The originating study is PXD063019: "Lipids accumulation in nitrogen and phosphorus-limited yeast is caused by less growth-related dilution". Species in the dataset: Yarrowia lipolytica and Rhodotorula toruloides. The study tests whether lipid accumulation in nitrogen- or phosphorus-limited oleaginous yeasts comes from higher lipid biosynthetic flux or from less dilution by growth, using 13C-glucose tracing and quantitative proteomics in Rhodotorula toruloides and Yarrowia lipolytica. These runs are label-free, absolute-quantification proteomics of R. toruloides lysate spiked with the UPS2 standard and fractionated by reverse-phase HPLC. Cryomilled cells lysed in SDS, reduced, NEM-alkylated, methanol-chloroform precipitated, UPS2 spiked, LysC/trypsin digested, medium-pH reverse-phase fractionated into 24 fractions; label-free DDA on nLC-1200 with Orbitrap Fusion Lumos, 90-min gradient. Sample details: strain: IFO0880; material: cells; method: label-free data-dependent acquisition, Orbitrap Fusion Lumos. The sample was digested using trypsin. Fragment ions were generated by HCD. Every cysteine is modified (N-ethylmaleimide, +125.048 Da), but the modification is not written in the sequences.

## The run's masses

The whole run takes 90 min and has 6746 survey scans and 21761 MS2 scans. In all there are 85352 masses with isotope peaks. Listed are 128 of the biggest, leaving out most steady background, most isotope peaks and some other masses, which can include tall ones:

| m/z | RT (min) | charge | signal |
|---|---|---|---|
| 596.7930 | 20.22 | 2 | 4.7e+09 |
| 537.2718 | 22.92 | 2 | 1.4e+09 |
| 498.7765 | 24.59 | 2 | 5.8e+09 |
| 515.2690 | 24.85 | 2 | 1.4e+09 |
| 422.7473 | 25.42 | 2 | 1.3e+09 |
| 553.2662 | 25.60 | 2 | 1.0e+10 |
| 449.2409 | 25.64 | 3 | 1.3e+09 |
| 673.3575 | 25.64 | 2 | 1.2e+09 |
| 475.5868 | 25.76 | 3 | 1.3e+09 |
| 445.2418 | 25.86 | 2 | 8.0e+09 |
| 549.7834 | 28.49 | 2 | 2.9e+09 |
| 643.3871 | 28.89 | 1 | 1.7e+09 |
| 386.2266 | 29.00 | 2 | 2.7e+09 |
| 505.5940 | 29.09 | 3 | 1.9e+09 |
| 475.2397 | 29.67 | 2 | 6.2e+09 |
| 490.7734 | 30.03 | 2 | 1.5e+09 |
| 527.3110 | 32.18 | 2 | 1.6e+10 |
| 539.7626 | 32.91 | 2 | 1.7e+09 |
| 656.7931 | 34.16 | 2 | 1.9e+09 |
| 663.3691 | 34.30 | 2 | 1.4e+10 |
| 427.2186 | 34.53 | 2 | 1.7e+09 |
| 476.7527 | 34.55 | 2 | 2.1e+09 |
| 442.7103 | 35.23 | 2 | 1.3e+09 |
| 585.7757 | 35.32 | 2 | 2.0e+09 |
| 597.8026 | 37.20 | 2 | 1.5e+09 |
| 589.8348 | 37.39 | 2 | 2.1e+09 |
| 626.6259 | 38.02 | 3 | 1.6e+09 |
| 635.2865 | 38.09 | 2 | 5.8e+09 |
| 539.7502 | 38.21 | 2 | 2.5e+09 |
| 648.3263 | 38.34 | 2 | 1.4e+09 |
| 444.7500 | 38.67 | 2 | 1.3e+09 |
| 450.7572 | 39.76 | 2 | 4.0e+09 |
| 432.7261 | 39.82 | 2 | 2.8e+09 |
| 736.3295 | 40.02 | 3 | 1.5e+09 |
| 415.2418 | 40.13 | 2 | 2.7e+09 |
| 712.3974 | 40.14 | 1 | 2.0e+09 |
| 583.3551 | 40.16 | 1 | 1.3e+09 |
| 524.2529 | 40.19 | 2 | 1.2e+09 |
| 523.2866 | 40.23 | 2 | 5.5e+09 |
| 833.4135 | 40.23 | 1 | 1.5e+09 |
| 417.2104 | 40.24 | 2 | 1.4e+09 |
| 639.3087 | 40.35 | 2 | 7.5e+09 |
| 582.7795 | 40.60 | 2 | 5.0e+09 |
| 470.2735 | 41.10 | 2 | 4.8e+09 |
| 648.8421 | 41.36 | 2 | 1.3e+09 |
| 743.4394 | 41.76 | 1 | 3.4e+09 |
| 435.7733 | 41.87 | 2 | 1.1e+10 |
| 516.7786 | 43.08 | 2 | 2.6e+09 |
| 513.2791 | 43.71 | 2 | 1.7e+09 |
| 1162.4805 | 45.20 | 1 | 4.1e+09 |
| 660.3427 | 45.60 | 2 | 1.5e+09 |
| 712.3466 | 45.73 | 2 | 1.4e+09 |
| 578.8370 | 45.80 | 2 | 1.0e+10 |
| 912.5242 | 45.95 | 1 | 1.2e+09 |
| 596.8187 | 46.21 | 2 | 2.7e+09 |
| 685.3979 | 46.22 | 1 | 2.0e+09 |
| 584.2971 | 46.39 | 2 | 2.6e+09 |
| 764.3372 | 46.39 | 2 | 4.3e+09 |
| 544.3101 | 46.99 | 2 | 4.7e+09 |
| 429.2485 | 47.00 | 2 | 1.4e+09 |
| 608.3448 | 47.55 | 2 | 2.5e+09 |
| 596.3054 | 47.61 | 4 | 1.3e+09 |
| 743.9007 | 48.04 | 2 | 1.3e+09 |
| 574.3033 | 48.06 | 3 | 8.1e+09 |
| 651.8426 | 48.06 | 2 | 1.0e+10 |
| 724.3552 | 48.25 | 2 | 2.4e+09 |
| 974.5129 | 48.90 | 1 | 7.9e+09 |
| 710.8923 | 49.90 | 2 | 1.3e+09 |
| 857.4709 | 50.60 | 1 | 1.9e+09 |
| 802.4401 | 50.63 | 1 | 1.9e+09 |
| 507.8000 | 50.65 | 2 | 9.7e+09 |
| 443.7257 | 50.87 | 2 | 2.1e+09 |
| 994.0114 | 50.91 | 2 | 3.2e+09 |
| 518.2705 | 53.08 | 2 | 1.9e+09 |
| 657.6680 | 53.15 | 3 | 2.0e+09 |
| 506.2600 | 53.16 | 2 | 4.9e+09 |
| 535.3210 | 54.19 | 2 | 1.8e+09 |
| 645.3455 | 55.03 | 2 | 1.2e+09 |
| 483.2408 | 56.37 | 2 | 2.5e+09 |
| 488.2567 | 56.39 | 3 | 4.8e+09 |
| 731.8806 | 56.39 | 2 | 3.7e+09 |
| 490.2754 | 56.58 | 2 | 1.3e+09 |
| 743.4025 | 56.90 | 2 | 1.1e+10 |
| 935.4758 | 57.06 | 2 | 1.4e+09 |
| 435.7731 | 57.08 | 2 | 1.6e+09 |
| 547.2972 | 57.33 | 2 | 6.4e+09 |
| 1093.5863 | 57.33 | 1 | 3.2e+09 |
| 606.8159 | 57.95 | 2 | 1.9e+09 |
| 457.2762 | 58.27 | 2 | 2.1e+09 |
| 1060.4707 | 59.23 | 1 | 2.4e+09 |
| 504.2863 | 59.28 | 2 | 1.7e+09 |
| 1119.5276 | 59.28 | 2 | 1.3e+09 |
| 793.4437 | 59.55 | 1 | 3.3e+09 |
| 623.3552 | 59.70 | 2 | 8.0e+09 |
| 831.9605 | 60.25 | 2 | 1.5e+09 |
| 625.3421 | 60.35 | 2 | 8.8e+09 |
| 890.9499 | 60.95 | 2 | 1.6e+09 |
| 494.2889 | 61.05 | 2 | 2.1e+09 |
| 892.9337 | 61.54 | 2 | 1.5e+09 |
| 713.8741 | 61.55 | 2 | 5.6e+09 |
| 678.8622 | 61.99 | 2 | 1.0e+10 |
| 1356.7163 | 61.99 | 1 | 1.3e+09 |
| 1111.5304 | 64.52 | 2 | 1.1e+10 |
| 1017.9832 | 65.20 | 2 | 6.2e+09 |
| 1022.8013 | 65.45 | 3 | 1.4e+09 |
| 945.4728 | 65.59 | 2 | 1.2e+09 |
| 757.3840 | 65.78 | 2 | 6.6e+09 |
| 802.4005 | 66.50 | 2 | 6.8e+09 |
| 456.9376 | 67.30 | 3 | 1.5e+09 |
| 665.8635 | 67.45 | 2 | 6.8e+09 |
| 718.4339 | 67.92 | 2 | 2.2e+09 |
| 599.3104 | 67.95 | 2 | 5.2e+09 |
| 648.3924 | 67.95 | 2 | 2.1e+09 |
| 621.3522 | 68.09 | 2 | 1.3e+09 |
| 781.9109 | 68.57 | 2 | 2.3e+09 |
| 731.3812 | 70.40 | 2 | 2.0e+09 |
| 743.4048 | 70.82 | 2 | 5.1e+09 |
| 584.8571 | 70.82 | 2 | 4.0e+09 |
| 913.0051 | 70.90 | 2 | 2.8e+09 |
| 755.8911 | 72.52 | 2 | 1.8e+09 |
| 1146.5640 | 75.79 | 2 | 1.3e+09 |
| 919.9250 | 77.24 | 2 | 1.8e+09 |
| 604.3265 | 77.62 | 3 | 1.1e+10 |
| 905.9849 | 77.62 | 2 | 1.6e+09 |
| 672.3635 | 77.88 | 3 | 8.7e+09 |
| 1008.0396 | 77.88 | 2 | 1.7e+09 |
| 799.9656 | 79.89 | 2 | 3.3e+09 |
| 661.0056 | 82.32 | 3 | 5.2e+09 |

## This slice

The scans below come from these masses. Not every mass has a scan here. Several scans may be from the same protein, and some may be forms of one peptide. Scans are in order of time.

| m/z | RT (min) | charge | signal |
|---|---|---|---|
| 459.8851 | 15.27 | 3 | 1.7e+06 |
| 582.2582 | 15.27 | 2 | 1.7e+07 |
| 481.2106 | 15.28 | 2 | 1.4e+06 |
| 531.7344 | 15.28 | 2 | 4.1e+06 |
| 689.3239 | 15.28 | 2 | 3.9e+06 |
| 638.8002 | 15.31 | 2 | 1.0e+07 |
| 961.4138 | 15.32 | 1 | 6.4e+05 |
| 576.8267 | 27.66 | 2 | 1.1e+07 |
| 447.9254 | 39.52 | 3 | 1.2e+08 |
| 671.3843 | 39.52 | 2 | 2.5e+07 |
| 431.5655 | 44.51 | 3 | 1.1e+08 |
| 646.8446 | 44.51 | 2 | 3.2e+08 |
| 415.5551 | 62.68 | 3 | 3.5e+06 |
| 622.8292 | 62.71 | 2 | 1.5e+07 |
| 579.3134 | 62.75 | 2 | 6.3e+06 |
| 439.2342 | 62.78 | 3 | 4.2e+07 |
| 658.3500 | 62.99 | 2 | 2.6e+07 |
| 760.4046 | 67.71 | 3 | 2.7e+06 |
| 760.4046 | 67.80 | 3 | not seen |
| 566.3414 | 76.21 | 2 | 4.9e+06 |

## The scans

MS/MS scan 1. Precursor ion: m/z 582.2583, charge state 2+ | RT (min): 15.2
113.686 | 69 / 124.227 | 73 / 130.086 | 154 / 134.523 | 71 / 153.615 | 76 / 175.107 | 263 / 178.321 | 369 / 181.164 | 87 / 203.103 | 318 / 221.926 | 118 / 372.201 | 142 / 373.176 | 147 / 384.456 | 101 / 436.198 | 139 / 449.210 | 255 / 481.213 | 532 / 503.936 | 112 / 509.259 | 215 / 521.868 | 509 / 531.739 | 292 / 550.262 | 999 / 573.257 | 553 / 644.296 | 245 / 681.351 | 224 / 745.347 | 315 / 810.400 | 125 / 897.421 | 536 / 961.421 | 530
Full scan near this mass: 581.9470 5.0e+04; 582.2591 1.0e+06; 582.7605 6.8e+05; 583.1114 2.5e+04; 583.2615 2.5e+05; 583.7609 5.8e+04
Call: TTSETAHNM(+15.99)R [near certain]
From: Elongation factor 2 (AAT19DRAFT_14093, A0A2T0AAN7)
Fragment ions: parent-CH4SO++ 550.26, y4 573.26, y8-CH4SO 897.42, y8++ 481.21, y8 961.42, b2 203.10, y6 745.35, y9++ 531.74, a2 175.11, y5 644.30, y4-CH4SO 509.26, y6++ 373.18, y3-CH4SO 372.20, y3 436.20

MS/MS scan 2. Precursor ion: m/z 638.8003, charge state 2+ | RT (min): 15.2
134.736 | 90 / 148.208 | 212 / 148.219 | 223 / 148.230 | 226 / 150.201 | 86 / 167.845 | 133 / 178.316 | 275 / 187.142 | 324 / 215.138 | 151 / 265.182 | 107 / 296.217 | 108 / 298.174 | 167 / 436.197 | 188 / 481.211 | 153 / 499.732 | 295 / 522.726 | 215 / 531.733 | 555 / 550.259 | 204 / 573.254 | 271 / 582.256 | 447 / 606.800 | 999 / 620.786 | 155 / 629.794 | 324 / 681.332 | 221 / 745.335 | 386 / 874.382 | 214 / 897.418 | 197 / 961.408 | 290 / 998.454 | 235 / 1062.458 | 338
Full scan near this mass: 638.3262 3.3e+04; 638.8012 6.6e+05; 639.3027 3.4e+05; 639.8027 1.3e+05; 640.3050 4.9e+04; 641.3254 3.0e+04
Relative to scan 1, this peptide measures about 113.08 Da heavier. Shared peaks include that scan's y3, y4, y6, y8, y8++ and y9++.
Call: LTTSETAHNM(+15.99)R [very likely]
From: Elongation factor 2 (AAT19DRAFT_14093, A0A2T0AAN7)
Fragment ions: parent-CH4SO++ 606.80, y9++ 531.73, y10++ 582.26, y6 745.34, y9 1062.46, parent-H2O++ 629.79, a2 187.14, y9-CH4SO++ 499.73, y8 961.41, y4 573.25, y9-CH4SO 998.45, y9-H2O++ 522.73, y7 874.38, y10-CH4SO++ 550.26, y8-CH4SO 897.42, y3 436.20, b3-H2O 298.17, y8++ 481.21, b2 215.14

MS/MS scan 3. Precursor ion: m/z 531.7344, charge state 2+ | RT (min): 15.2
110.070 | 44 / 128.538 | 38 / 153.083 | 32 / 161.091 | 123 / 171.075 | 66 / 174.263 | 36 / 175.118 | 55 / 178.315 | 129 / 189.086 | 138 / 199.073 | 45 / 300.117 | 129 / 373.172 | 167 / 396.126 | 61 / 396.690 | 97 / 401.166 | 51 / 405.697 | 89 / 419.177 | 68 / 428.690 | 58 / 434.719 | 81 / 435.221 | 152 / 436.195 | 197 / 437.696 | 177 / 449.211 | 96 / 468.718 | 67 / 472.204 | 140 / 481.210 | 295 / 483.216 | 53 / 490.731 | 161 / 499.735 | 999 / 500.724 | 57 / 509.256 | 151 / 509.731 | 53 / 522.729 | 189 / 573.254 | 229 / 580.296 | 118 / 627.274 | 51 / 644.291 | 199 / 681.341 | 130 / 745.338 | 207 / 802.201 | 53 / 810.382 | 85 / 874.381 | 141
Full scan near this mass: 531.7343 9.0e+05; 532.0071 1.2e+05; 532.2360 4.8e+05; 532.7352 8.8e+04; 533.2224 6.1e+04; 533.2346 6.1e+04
Compared with scan 1, the neutral mass is about 101.05 Da lighter. The two peak together, so the shorter may have broken off the longer in the ion source. Shared peaks include that scan's y3, y4, y5, y6, y6++ and y8++.
Call: TSETAHNM(+15.99)R [near certain]
From: Elongation factor 2 (AAT19DRAFT_14093, A0A2T0AAN7)
Fragment ions: parent-CH4SO++ 499.74, y8++ 481.21, y4 573.25, y6 745.34, y5 644.29, y3 436.20, parent-H2O++ 522.73, y7++ 437.70, y6++ 373.17, y4-CH4SO 509.26, y7 874.38, b5-H2O 472.20, b2 189.09, y6-CH4SO 681.34, b3-H2O 300.12, a2 161.09, y5-CH4SO 580.30, y8-CH4SO++ 449.21, y7-CH4SO++ 405.70, y7-CH4SO 810.38, b4 419.18, b2-H2O 171.08, y7-H2O++ 428.69, y1 175.12, b4-H2O 401.17, b6 627.27, immonium H 110.07

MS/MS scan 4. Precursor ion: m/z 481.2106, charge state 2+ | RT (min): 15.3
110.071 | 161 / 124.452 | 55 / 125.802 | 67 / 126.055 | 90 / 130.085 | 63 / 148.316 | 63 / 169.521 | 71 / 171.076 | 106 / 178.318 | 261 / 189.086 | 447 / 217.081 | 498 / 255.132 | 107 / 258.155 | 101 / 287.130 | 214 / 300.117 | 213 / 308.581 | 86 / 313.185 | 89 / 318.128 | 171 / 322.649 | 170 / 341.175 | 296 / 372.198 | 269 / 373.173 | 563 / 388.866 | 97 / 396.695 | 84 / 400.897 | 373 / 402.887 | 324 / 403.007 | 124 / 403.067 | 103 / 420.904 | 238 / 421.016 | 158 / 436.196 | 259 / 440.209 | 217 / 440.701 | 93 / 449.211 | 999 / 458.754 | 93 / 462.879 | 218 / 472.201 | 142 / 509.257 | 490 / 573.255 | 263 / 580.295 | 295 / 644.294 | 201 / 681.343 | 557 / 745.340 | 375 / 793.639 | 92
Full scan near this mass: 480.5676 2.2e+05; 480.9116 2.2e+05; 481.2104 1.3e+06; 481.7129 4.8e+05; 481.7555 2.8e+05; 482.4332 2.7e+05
Against scan 3, the neutral mass is about 101.05 Da lighter. The two peak together, so the shorter may have broken off the longer in the ion source. Shared peaks include scan 3's y3, y4, y5, y6 and y6++. Shifted by that mass: that scan's b4 to 318.13 (b3 here).
Call: SETAHNM(+15.99)R [near certain]
From: Elongation factor 2 (AAT19DRAFT_14093, A0A2T0AAN7)
Fragment ions: parent-CH4SO++ 449.21, y6++ 373.17, y6-CH4SO 681.34, b2 217.08, y4-CH4SO 509.26, a2 189.09, y6 745.34, y6-CH4SO++ 341.18, y5-CH4SO 580.30, y3-CH4SO 372.20, y4 573.26, y3 436.20, y4++ 287.13, b3-H2O 300.12, y5 644.29, b3 318.13, y5++ 322.65, immonium H 110.07, parent-H2O++ 472.20, y4-CH4SO++ 255.13, y2-CH4SO 258.16

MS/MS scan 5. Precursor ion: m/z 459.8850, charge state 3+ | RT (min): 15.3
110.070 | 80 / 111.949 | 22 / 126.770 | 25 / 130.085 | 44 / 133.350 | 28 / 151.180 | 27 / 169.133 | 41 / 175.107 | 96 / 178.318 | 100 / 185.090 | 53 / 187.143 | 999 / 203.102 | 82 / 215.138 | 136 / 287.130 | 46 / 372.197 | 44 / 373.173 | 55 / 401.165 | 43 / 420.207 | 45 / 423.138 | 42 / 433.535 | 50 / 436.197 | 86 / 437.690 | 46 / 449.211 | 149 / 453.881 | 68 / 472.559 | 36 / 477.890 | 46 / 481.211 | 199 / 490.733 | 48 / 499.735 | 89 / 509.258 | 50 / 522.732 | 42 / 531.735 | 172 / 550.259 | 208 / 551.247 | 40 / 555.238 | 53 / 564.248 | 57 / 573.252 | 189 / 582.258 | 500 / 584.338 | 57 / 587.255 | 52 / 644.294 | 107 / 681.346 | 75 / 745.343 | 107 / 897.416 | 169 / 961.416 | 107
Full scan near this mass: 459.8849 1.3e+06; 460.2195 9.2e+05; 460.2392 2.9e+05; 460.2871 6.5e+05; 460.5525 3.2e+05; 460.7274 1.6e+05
Compared with scan 2, the neutral mass is about 101.05 Da heavier. Recurring here: that scan's y3, y4, y6, y8, y8++, y9++ and y10++.
Call: TLTTSETAHNM(+15.99)R [very likely]
From: Elongation factor 2 (AAT19DRAFT_14093, A0A2T0AAN7)
Fragment ions: a2 187.14, y10++ 582.26, y10-CH4SO++ 550.26, y8++ 481.21, y4 573.25, y9++ 531.74, y8-CH4SO 897.42, y8-CH4SO++ 449.21, b2 215.14, y5 644.29, y6 745.34, y8 961.42, int. TT-CO 175.11, y9-CH4SO++ 499.74, y3 436.20, int. TT 203.10, immonium H 110.07, y6-CH4SO 681.35, parent-H2O+++ 453.88, y6++ 373.17, int. TT-H2O 185.09, y4-CH4SO 509.26, y4++ 287.13, y7++ 437.69, y3-CH4SO 372.20, y9-H2O++ 522.73

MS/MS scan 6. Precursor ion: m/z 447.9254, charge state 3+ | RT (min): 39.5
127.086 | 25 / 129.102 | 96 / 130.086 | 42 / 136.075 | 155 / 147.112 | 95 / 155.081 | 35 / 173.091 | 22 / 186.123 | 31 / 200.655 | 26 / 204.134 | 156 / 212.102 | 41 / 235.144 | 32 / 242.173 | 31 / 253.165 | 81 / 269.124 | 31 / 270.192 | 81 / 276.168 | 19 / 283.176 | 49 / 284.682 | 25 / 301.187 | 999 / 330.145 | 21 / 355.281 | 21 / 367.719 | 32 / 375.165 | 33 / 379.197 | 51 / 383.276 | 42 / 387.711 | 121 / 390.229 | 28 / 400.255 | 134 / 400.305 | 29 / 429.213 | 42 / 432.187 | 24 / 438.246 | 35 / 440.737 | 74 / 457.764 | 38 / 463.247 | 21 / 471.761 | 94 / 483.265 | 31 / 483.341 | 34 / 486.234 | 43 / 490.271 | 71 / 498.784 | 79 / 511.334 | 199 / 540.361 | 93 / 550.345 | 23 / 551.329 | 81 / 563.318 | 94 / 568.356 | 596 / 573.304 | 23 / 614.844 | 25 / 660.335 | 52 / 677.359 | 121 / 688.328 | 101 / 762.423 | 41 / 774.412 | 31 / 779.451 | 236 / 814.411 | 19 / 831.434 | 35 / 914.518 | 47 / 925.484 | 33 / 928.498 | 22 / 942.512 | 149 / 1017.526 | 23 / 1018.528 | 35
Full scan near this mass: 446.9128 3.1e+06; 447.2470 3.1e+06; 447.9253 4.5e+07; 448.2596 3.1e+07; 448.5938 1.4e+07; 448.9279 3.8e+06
Call: IRIQGPNYVPGK [near certain]
From: Elongation factor 2 (AAT19DRAFT_14093, A0A2T0AAN7)
Fragment ions: y3 301.19, b5 568.36, b7 779.45, b4 511.33, y2 204.13, immonium Y 136.08, b8 942.51, y4 400.26, y6 677.36, y7++ 387.71, y1-H2O 129.10, y1 147.11, y5 563.32, b8++ 471.76, a5 540.36, b2-NH3 253.17, b5-NH3 551.33, b2 270.19, y6-NH3 660.34, y7-NH3++ 379.20, y3-H2O 283.18, a8 914.52, b3 383.28, y1-NH3 130.09, b7-NH3 762.42, int. PN 212.10, int. GP 155.08, y8 831.43, a4 483.34, b8-NH3 925.48, int. PNY 375.17, int. GPN 269.12, y2-H2O 186.12, y7 774.41, b7++ 390.23, y11++ 614.84, b2-NH3++ 127.09, b5++ 284.68, int. GPNY 432.19, b5-H2O 550.35, a3 355.28, b8-NH3++ 463.25, b5-NH3++ 276.17, y8-NH3 814.41

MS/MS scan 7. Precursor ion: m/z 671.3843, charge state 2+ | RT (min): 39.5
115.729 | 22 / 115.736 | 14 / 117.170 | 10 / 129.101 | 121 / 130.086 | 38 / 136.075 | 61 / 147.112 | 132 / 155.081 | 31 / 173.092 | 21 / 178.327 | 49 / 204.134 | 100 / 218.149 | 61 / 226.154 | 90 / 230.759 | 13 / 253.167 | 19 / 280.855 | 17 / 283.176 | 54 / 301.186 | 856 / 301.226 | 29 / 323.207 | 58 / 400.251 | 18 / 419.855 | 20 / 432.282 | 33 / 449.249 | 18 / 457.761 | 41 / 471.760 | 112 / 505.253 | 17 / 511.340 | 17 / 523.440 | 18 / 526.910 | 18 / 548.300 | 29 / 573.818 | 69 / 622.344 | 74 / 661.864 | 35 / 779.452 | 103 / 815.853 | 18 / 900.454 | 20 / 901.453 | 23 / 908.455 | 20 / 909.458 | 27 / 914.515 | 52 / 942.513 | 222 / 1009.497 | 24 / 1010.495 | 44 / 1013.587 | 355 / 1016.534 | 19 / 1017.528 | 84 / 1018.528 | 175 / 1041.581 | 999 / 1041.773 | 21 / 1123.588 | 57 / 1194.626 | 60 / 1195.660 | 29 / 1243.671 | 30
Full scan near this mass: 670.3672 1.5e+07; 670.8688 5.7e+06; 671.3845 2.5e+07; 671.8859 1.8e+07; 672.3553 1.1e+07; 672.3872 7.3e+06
Same neutral mass as scan 6, at another charge and at about the same time. The peaks in common include scan 6's b7, b8, b8++, y1, y2, y3 and y4.
Call: IRIQGPNYVPGK [near certain]
From: Elongation factor 2 (AAT19DRAFT_14093, A0A2T0AAN7)
Fragment ions: b9 1041.58, y3 301.19, a9 1013.59, b8 942.51, y1 147.11, y1-H2O 129.10, b8++ 471.76, b7 779.45, y2 204.13, immonium Y 136.08, y3-H2O 283.18, a8 914.52, y1-NH3 130.09, int. GP 155.08, b11 1195.66, b2-NH3 253.17, y4 400.25

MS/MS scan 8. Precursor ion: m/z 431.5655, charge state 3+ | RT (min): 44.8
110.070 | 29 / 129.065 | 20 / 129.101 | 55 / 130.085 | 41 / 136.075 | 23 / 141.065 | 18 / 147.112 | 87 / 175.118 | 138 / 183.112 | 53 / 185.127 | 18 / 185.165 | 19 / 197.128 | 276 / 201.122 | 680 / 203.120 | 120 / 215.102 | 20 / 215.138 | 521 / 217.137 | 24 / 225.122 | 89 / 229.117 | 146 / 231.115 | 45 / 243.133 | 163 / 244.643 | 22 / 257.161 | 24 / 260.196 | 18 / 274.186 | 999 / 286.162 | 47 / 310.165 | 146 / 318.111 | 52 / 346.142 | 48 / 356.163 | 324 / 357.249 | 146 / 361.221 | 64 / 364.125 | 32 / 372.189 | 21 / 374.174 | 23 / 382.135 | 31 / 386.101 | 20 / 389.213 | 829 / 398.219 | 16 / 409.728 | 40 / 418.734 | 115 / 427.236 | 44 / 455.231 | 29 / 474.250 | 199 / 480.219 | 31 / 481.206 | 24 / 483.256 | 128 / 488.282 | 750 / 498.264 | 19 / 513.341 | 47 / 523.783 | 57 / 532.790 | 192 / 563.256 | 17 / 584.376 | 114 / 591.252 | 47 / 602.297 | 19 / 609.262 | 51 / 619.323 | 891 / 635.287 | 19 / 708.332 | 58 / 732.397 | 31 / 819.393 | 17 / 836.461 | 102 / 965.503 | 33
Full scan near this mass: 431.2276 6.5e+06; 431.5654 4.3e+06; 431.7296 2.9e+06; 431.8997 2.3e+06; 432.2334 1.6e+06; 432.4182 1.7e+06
Call: DLVEDHAGVPLK [near certain]
From: Elongation factor 2 (AAT19DRAFT_14093, A0A2T0AAN7)
Fragment ions: a2 201.12, y9-H2O++ 474.25, y10++ 532.79, b2 229.12, y3 357.25, y9++ 483.26, y8++ 418.73, y6 584.38, y8 836.46, y1 147.11, y7++ 361.22, y10-H2O++ 523.78, y1-H2O 129.10, y5 513.34, y1-NH3 130.09, y8-H2O++ 409.73, y9 965.50, int. EDH-H2O 364.13, int. EDH 382.14, immonium H 110.07, int. VEDH 481.21, y2 260.20

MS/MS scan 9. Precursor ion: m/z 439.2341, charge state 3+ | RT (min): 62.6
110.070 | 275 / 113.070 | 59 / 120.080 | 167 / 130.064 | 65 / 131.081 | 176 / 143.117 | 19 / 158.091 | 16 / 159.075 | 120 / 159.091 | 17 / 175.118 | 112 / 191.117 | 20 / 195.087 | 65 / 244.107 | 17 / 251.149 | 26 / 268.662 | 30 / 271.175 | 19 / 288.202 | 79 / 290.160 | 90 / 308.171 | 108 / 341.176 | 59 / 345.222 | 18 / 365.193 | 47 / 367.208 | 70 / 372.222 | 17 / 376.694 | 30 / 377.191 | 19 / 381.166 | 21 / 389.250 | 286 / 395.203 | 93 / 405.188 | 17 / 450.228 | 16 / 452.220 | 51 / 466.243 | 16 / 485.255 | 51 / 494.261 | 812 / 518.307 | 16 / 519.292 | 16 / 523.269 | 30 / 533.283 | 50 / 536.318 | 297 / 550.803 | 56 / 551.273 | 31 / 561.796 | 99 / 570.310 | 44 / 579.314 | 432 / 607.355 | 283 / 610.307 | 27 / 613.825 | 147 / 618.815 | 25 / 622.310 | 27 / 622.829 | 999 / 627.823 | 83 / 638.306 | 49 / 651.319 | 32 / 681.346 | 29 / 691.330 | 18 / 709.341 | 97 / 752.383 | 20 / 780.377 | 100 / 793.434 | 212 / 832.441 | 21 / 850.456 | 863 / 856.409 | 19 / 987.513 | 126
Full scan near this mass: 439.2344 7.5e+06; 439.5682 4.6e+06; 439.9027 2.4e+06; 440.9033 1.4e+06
Call: ASGLHGWAFTLR [likely]; alternatively ASGLHGWAFTIR [long shot]
Leucine and isoleucine cannot be told apart here.
From: Elongation factor 2 (AAT19DRAFT_14093, A0A2T0AAN7)
Fragment ions for the leading candidate: y11++ 622.83, y7 850.46, y8++ 494.26, y10++ 579.31, y4 536.32, y3 389.25, y5 607.36, immonium H 110.07, y6 793.43, a2 131.08, immonium F 120.08, y11-H2O++ 613.83, y8 987.51, b2 159.08, y1 175.12, int. GLH 308.17, b8 780.38, b7 709.34, int. SGLH 395.20, y2 288.20, int. HG 195.09, y9++ 550.80, y8-H2O++ 485.26, int. GLHG 365.19, y10-H2O++ 570.31, y4++ 268.66, a7 681.35, int. LH 251.15, y7-H2O 832.44, int. HGW 381.17, a8 752.38, y2-NH3 271.18, b7-H2O 691.33, int. GW 244.11, y3-NH3 372.22, immonium W 159.09, y4-NH3 519.29, y4-H2O 518.31, y1-NH3 158.09, b5 466.24

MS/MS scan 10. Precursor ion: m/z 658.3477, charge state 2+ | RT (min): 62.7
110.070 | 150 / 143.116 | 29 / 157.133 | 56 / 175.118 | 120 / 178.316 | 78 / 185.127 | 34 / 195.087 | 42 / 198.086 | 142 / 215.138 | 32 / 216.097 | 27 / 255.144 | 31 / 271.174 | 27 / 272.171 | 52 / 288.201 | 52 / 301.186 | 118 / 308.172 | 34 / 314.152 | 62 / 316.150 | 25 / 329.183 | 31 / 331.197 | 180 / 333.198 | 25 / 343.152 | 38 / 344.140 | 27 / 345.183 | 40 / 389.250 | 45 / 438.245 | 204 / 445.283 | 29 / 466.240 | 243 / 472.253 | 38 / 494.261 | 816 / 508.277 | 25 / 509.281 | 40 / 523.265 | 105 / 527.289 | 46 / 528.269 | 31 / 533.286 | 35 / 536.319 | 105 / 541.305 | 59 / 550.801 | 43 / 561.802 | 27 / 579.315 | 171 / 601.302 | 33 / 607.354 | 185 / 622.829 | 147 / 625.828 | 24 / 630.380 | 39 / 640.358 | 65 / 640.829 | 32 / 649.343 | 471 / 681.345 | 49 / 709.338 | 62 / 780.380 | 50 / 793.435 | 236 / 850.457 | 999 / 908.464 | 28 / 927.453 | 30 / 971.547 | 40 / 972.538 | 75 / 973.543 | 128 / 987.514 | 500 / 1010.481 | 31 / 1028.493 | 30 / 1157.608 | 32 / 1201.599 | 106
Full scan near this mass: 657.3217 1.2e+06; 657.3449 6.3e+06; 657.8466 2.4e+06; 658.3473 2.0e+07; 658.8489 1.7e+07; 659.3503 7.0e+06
Call: ASGLHGWAFTLR [likely]; alternatively ASGLHGWAFTIR [long shot]
Leucine and isoleucine cannot be told apart here.
From: Elongation factor 2 (AAT19DRAFT_14093, A0A2T0AAN7)
Fragment ions for the leading candidate: y7 850.46, y8++ 494.26, y8 987.51, parent-H2O++ 649.34, b5 466.24, y6 793.44, a5 438.25, y5 607.35, y10++ 579.32, immonium H 110.07, y11++ 622.83, b3-H2O 198.09, y1 175.12, a4 301.19, b6 523.27, y4 536.32, b7 709.34, y2 288.20, b8 780.38, a7 681.35, y3 389.25, y9++ 550.80, int. HG 195.09, int. GLH 308.17, int. TL 215.14, y10 1157.61, b4 329.18, b10-H2O 1010.48, b9 927.45, b10 1028.49, y2-NH3 271.17, b3 216.10

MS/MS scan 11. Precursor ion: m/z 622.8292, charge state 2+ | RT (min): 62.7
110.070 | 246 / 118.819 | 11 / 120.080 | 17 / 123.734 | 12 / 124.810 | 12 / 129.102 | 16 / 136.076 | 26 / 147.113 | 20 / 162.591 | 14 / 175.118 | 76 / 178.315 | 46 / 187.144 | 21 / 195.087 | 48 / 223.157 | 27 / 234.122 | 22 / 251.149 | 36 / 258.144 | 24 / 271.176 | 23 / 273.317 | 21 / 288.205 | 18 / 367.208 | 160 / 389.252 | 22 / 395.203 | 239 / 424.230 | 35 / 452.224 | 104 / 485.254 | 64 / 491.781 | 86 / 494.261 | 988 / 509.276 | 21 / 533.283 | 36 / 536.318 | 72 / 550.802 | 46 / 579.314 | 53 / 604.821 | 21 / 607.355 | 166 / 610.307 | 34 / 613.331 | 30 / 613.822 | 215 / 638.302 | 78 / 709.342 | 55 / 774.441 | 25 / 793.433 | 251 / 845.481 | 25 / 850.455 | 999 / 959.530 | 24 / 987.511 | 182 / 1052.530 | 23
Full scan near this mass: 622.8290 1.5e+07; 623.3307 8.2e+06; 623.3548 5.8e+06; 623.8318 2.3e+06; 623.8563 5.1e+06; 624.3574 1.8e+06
Call: SGLHGWAFTLR [likely]; alternatively SGLHGWAFTIR [long shot]
Leucine and isoleucine cannot be told apart here.
From: Elongation factor 2 (AAT19DRAFT_14093, A0A2T0AAN7)
Fragment ions for the leading candidate: y7 850.46, y8++ 494.26, y6 793.43, immonium H 110.07, b4 395.20, parent-H2O++ 613.82, y8 987.51, y5 607.36, a4 367.21, b5 452.22, b6 638.30, y1 175.12, y4 536.32, y8-H2O++ 485.25, b7 709.34, y10++ 579.31, int. HG 195.09, y9++ 550.80, int. LH 251.15, a5 424.23, a6 610.31, int. LH-CO 223.16, b3 258.14, b10-H2O 1052.53, y2-NH3 271.18, y3 389.25, y2 288.21, immonium F 120.08

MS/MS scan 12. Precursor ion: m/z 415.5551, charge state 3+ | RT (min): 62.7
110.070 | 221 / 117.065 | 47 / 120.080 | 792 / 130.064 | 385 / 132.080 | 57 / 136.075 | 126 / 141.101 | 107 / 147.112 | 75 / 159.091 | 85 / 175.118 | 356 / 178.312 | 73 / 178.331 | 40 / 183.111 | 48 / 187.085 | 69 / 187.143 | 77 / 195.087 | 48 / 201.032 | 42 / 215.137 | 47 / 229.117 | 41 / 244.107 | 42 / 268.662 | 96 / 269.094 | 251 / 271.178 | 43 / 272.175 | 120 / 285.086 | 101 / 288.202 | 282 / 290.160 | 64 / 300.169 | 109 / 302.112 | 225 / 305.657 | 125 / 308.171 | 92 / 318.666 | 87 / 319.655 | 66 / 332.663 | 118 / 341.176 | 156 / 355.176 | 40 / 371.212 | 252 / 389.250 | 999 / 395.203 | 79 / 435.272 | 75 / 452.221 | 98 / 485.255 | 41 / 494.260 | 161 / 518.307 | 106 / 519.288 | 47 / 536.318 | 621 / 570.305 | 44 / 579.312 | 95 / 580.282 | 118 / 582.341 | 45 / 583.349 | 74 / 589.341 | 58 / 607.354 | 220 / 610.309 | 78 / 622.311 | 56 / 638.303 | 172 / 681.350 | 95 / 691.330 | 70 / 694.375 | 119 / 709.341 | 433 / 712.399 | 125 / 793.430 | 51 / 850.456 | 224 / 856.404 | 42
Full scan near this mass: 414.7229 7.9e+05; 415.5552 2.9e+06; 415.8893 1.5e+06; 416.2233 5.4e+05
Call: SGLHGWAFTLR [likely]; alternatively SGLHGWAFTIR [long shot]
Leucine and isoleucine cannot be told apart here.
From: Elongation factor 2 (AAT19DRAFT_14093, A0A2T0AAN7)
Fragment ions for the leading candidate: y3 389.25, immonium F 120.08, y4 536.32, b7 709.34, y1 175.12, y2 288.20, y7 850.46, immonium H 110.07, y5 607.35, b6 638.30, y8++ 494.26, y4-H2O 518.31, b5 452.22, y4++ 268.66, y10++ 579.31, int. GLH 308.17, immonium W 159.09, b4 395.20, a6 610.31, int. TL-CO 187.14, b7-H2O 691.33, b6++ 319.66, y5-H2O 589.34, y6 793.43, int. HG 195.09, a2 117.07, int. TL 215.14, y4-NH3 519.29, y10-H2O++ 570.31, y2-NH3 271.18, int. GW 244.11, b8 856.40, y8-H2O++ 485.26, b7++ 355.18

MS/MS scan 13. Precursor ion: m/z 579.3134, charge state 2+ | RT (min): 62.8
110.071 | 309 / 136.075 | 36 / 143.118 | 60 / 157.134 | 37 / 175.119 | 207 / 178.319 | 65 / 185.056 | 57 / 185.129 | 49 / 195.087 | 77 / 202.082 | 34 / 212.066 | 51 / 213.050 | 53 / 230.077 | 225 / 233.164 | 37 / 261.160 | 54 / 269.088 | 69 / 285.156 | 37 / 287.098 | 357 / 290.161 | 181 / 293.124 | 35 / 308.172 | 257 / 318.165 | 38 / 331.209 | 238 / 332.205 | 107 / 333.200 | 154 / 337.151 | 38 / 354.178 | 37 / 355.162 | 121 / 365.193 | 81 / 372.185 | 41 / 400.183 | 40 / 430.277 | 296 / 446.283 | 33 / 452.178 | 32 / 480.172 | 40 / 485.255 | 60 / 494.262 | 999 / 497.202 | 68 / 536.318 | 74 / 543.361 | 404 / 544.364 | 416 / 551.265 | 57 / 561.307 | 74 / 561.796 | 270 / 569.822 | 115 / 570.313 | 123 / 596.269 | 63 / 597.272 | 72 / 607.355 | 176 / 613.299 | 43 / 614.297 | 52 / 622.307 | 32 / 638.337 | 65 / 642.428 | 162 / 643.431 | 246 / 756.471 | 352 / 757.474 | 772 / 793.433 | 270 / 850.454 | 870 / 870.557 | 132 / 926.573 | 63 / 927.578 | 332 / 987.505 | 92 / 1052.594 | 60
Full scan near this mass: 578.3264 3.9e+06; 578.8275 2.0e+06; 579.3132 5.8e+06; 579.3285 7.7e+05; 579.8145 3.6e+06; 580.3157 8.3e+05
Call: GLHGWAFTLR [likely]; alternatively GLHGWAFTIR [long shot]
Leucine and isoleucine cannot be told apart here.
From: Elongation factor 2 (AAT19DRAFT_14093, A0A2T0AAN7)
Fragment ions for the leading candidate: y8++ 494.26, y7 850.45, immonium H 110.07, y6 793.43, b3 308.17, y1 175.12, b3-H2O 290.16, y5 607.36, parent-H2O++ 570.31, y8 987.51, b4 365.19, y4 536.32, y8-H2O++ 485.26, a2 143.12, b6 622.31

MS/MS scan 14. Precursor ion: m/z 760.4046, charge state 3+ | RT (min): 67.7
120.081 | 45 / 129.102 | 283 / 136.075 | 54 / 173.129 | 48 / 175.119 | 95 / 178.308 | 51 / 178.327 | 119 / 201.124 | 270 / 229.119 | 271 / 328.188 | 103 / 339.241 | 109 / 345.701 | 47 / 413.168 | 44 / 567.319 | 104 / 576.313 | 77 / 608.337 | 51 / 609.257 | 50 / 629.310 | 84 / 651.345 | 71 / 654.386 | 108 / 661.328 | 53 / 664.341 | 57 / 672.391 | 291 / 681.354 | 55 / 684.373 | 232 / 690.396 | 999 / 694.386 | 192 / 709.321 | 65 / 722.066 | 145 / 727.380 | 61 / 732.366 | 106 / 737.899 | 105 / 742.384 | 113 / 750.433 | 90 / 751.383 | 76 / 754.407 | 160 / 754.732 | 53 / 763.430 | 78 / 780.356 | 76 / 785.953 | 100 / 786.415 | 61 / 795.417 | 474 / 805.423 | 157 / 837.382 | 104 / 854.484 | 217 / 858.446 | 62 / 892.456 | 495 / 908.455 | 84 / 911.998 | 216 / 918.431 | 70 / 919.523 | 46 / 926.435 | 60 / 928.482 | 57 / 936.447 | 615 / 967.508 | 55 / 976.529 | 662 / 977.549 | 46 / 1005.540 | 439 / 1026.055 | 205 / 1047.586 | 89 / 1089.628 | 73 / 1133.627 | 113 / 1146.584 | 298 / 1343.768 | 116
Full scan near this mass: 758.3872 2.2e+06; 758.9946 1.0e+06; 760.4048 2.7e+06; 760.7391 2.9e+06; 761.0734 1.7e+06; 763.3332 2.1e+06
Compared with scan 8, this peptide measures about 986.52 Da heavier. The peaks in common include scan 8's b2. Shifted by that mass, divided by the ion's charge: that scan's y1 to 1133.63 (y10 here), y3 to 1343.77 (y12 here), y7++ to 854.48 (y16++ here), y8++ to 912.00 (y17++ here), y9++ to 976.53 (y18++ here).
Call: DLVEDHAGVPLKLSDPVVGYR [near certain]
From: Elongation factor 2 (AAT19DRAFT_14093, A0A2T0AAN7)
Fragment ions: y6 690.40, y18++ 976.53, b9 936.45, y8 892.46, b15++ 795.42, y9 1005.54, b11 1146.58, y12++ 672.39, b2 229.12, a2 201.12, y19+++ 684.37, y16++ 854.48, y17++ 912.00, y19++ 1026.06, b13++ 694.39, parent-H2O+++ 754.41, y7 805.42, y20+++ 722.07, y12 1343.77, y10 1133.63, int. PLK 339.24, int. PLKLSD 654.39, b14++ 737.90, y10++ 567.32, b8 837.38, b3 328.19, y15++ 785.95, y1 175.12, y14++ 750.43, a9 908.46, y5-NH3 576.31, b7 780.36, y18+++ 651.35, b9-H2O 918.43, b6 709.32, b15-H2O++ 786.42, y18-H2O++ 967.51, immonium Y 136.08, parent-NH3+++ 754.73, y6++ 345.70

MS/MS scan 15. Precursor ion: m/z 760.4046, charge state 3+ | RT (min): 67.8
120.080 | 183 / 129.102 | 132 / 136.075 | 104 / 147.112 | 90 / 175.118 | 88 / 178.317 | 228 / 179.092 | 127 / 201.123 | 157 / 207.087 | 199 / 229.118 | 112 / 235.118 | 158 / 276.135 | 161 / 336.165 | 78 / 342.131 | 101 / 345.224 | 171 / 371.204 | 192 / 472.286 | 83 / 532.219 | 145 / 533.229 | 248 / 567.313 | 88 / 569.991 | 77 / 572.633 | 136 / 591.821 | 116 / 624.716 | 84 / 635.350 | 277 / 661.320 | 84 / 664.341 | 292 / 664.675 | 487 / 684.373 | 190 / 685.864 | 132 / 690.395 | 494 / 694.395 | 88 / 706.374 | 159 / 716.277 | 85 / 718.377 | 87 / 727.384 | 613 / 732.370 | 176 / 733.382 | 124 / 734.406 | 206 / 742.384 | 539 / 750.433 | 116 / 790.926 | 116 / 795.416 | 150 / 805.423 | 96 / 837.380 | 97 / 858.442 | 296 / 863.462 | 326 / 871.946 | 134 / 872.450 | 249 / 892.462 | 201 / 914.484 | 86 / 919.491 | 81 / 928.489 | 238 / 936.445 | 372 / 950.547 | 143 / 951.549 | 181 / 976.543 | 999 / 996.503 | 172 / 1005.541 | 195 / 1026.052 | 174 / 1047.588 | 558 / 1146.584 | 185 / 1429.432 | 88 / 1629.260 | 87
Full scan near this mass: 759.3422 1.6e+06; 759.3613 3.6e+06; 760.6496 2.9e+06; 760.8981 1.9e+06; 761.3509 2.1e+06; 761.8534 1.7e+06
The same precursor as scan 14 and at about the same time. Shared peaks include scan 14's y6, y7, y8, y9, y10++, y14++, y19++ and y19+++.
Call: DLVEDHAGVPLKLSDPVVGYR [near certain]
From: Elongation factor 2 (AAT19DRAFT_14093, A0A2T0AAN7)
Fragment ions: y6 690.40, b9 936.45, y8 892.46, y9 1005.54, y19+++ 684.37, b11 1146.58, y19++ 1026.05, a2 201.12, b15++ 795.42, b13-NH3++ 685.86, y14++ 750.43, b2 229.12, immonium Y 136.08, b8 837.38, y7 805.42, y10++ 567.31, y1 175.12

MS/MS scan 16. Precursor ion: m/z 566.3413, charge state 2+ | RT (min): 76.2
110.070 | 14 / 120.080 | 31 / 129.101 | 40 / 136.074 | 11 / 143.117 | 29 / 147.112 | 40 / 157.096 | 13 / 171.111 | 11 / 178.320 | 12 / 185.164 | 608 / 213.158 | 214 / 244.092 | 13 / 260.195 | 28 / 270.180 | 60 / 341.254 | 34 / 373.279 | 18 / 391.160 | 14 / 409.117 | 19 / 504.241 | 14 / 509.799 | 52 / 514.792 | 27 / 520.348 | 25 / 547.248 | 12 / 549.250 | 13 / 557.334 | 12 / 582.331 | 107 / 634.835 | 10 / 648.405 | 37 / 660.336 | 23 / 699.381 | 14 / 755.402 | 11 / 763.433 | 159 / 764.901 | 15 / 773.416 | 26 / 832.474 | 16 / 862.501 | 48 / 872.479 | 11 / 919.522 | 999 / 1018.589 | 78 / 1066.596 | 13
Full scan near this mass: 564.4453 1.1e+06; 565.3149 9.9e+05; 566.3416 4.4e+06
Call: LVGVDQFLLK [near certain]
From: Elongation factor 2 (AAT19DRAFT_14093, A0A2T0AAN7)
Fragment ions: y8 919.52, a2 185.16, b2 213.16, y6 763.43, y9 1018.59, b3 270.18, y9++ 509.80, y7 862.50, y1-H2O 129.10, y1 147.11, y5 648.41, immonium F 120.08, y2 260.20, y4 520.35, y3 373.28, int. DQF 391.16, int. DQFL 504.24, int. DQ 244.09, int. VG 157.10, parent-H2O++ 557.33, b8 872.48

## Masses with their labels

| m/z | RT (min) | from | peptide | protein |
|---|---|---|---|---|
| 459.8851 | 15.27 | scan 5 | TLTTSETAHNM(+15.99)R | Elongation factor 2 (A0A2T0AAN7) |
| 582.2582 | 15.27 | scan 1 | TTSETAHNM(+15.99)R | Elongation factor 2 (A0A2T0AAN7) |
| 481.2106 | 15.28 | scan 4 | SETAHNM(+15.99)R | Elongation factor 2 (A0A2T0AAN7) |
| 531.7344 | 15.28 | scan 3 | TSETAHNM(+15.99)R | Elongation factor 2 (A0A2T0AAN7) |
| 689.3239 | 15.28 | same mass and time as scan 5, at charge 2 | TLTTSETAHNM(+15.99)R | Elongation factor 2 (A0A2T0AAN7) |
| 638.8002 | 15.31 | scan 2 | LTTSETAHNM(+15.99)R | Elongation factor 2 (A0A2T0AAN7) |
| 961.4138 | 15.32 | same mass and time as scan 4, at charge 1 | SETAHNM(+15.99)R | Elongation factor 2 (A0A2T0AAN7) |
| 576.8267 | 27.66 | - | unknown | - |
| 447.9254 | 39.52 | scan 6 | IRIQGPNYVPGK | Elongation factor 2 (A0A2T0AAN7) |
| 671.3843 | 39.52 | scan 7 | IRIQGPNYVPGK | Elongation factor 2 (A0A2T0AAN7) |
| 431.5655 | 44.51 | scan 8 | DLVEDHAGVPLK | Elongation factor 2 (A0A2T0AAN7) |
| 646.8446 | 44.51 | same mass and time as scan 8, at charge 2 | DLVEDHAGVPLK | Elongation factor 2 (A0A2T0AAN7) |
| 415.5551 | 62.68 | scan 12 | SGLHGWAFTLR (I or L uncertain) | Elongation factor 2 (A0A2T0AAN7) |
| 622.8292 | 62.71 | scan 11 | SGLHGWAFTLR (I or L uncertain) | Elongation factor 2 (A0A2T0AAN7) |
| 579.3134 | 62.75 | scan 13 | GLHGWAFTLR (I or L uncertain) | Elongation factor 2 (A0A2T0AAN7) |
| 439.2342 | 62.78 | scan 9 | ASGLHGWAFTLR (I or L uncertain) | Elongation factor 2 (A0A2T0AAN7) |
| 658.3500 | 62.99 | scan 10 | ASGLHGWAFTLR (I or L uncertain) | Elongation factor 2 (A0A2T0AAN7) |
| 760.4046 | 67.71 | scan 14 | DLVEDHAGVPLKLSDPVVGYR | Elongation factor 2 (A0A2T0AAN7) |
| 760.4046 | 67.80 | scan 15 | DLVEDHAGVPLKLSDPVVGYR | Elongation factor 2 (A0A2T0AAN7) |
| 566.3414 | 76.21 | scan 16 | LVGVDQFLLK | Elongation factor 2 (A0A2T0AAN7) |

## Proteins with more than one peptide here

- Scans 1, 2, 3, 4, 5, 6, 7, 8, 9, 10, 11, 12, 13, 14, 15 and 16: 12 peptides of Elongation factor 2 (AAT19DRAFT_14093, A0A2T0AAN7). These scans cover residues 256-267, 455-466, 500-509, 512-523 and 588-608 of its 886 residues.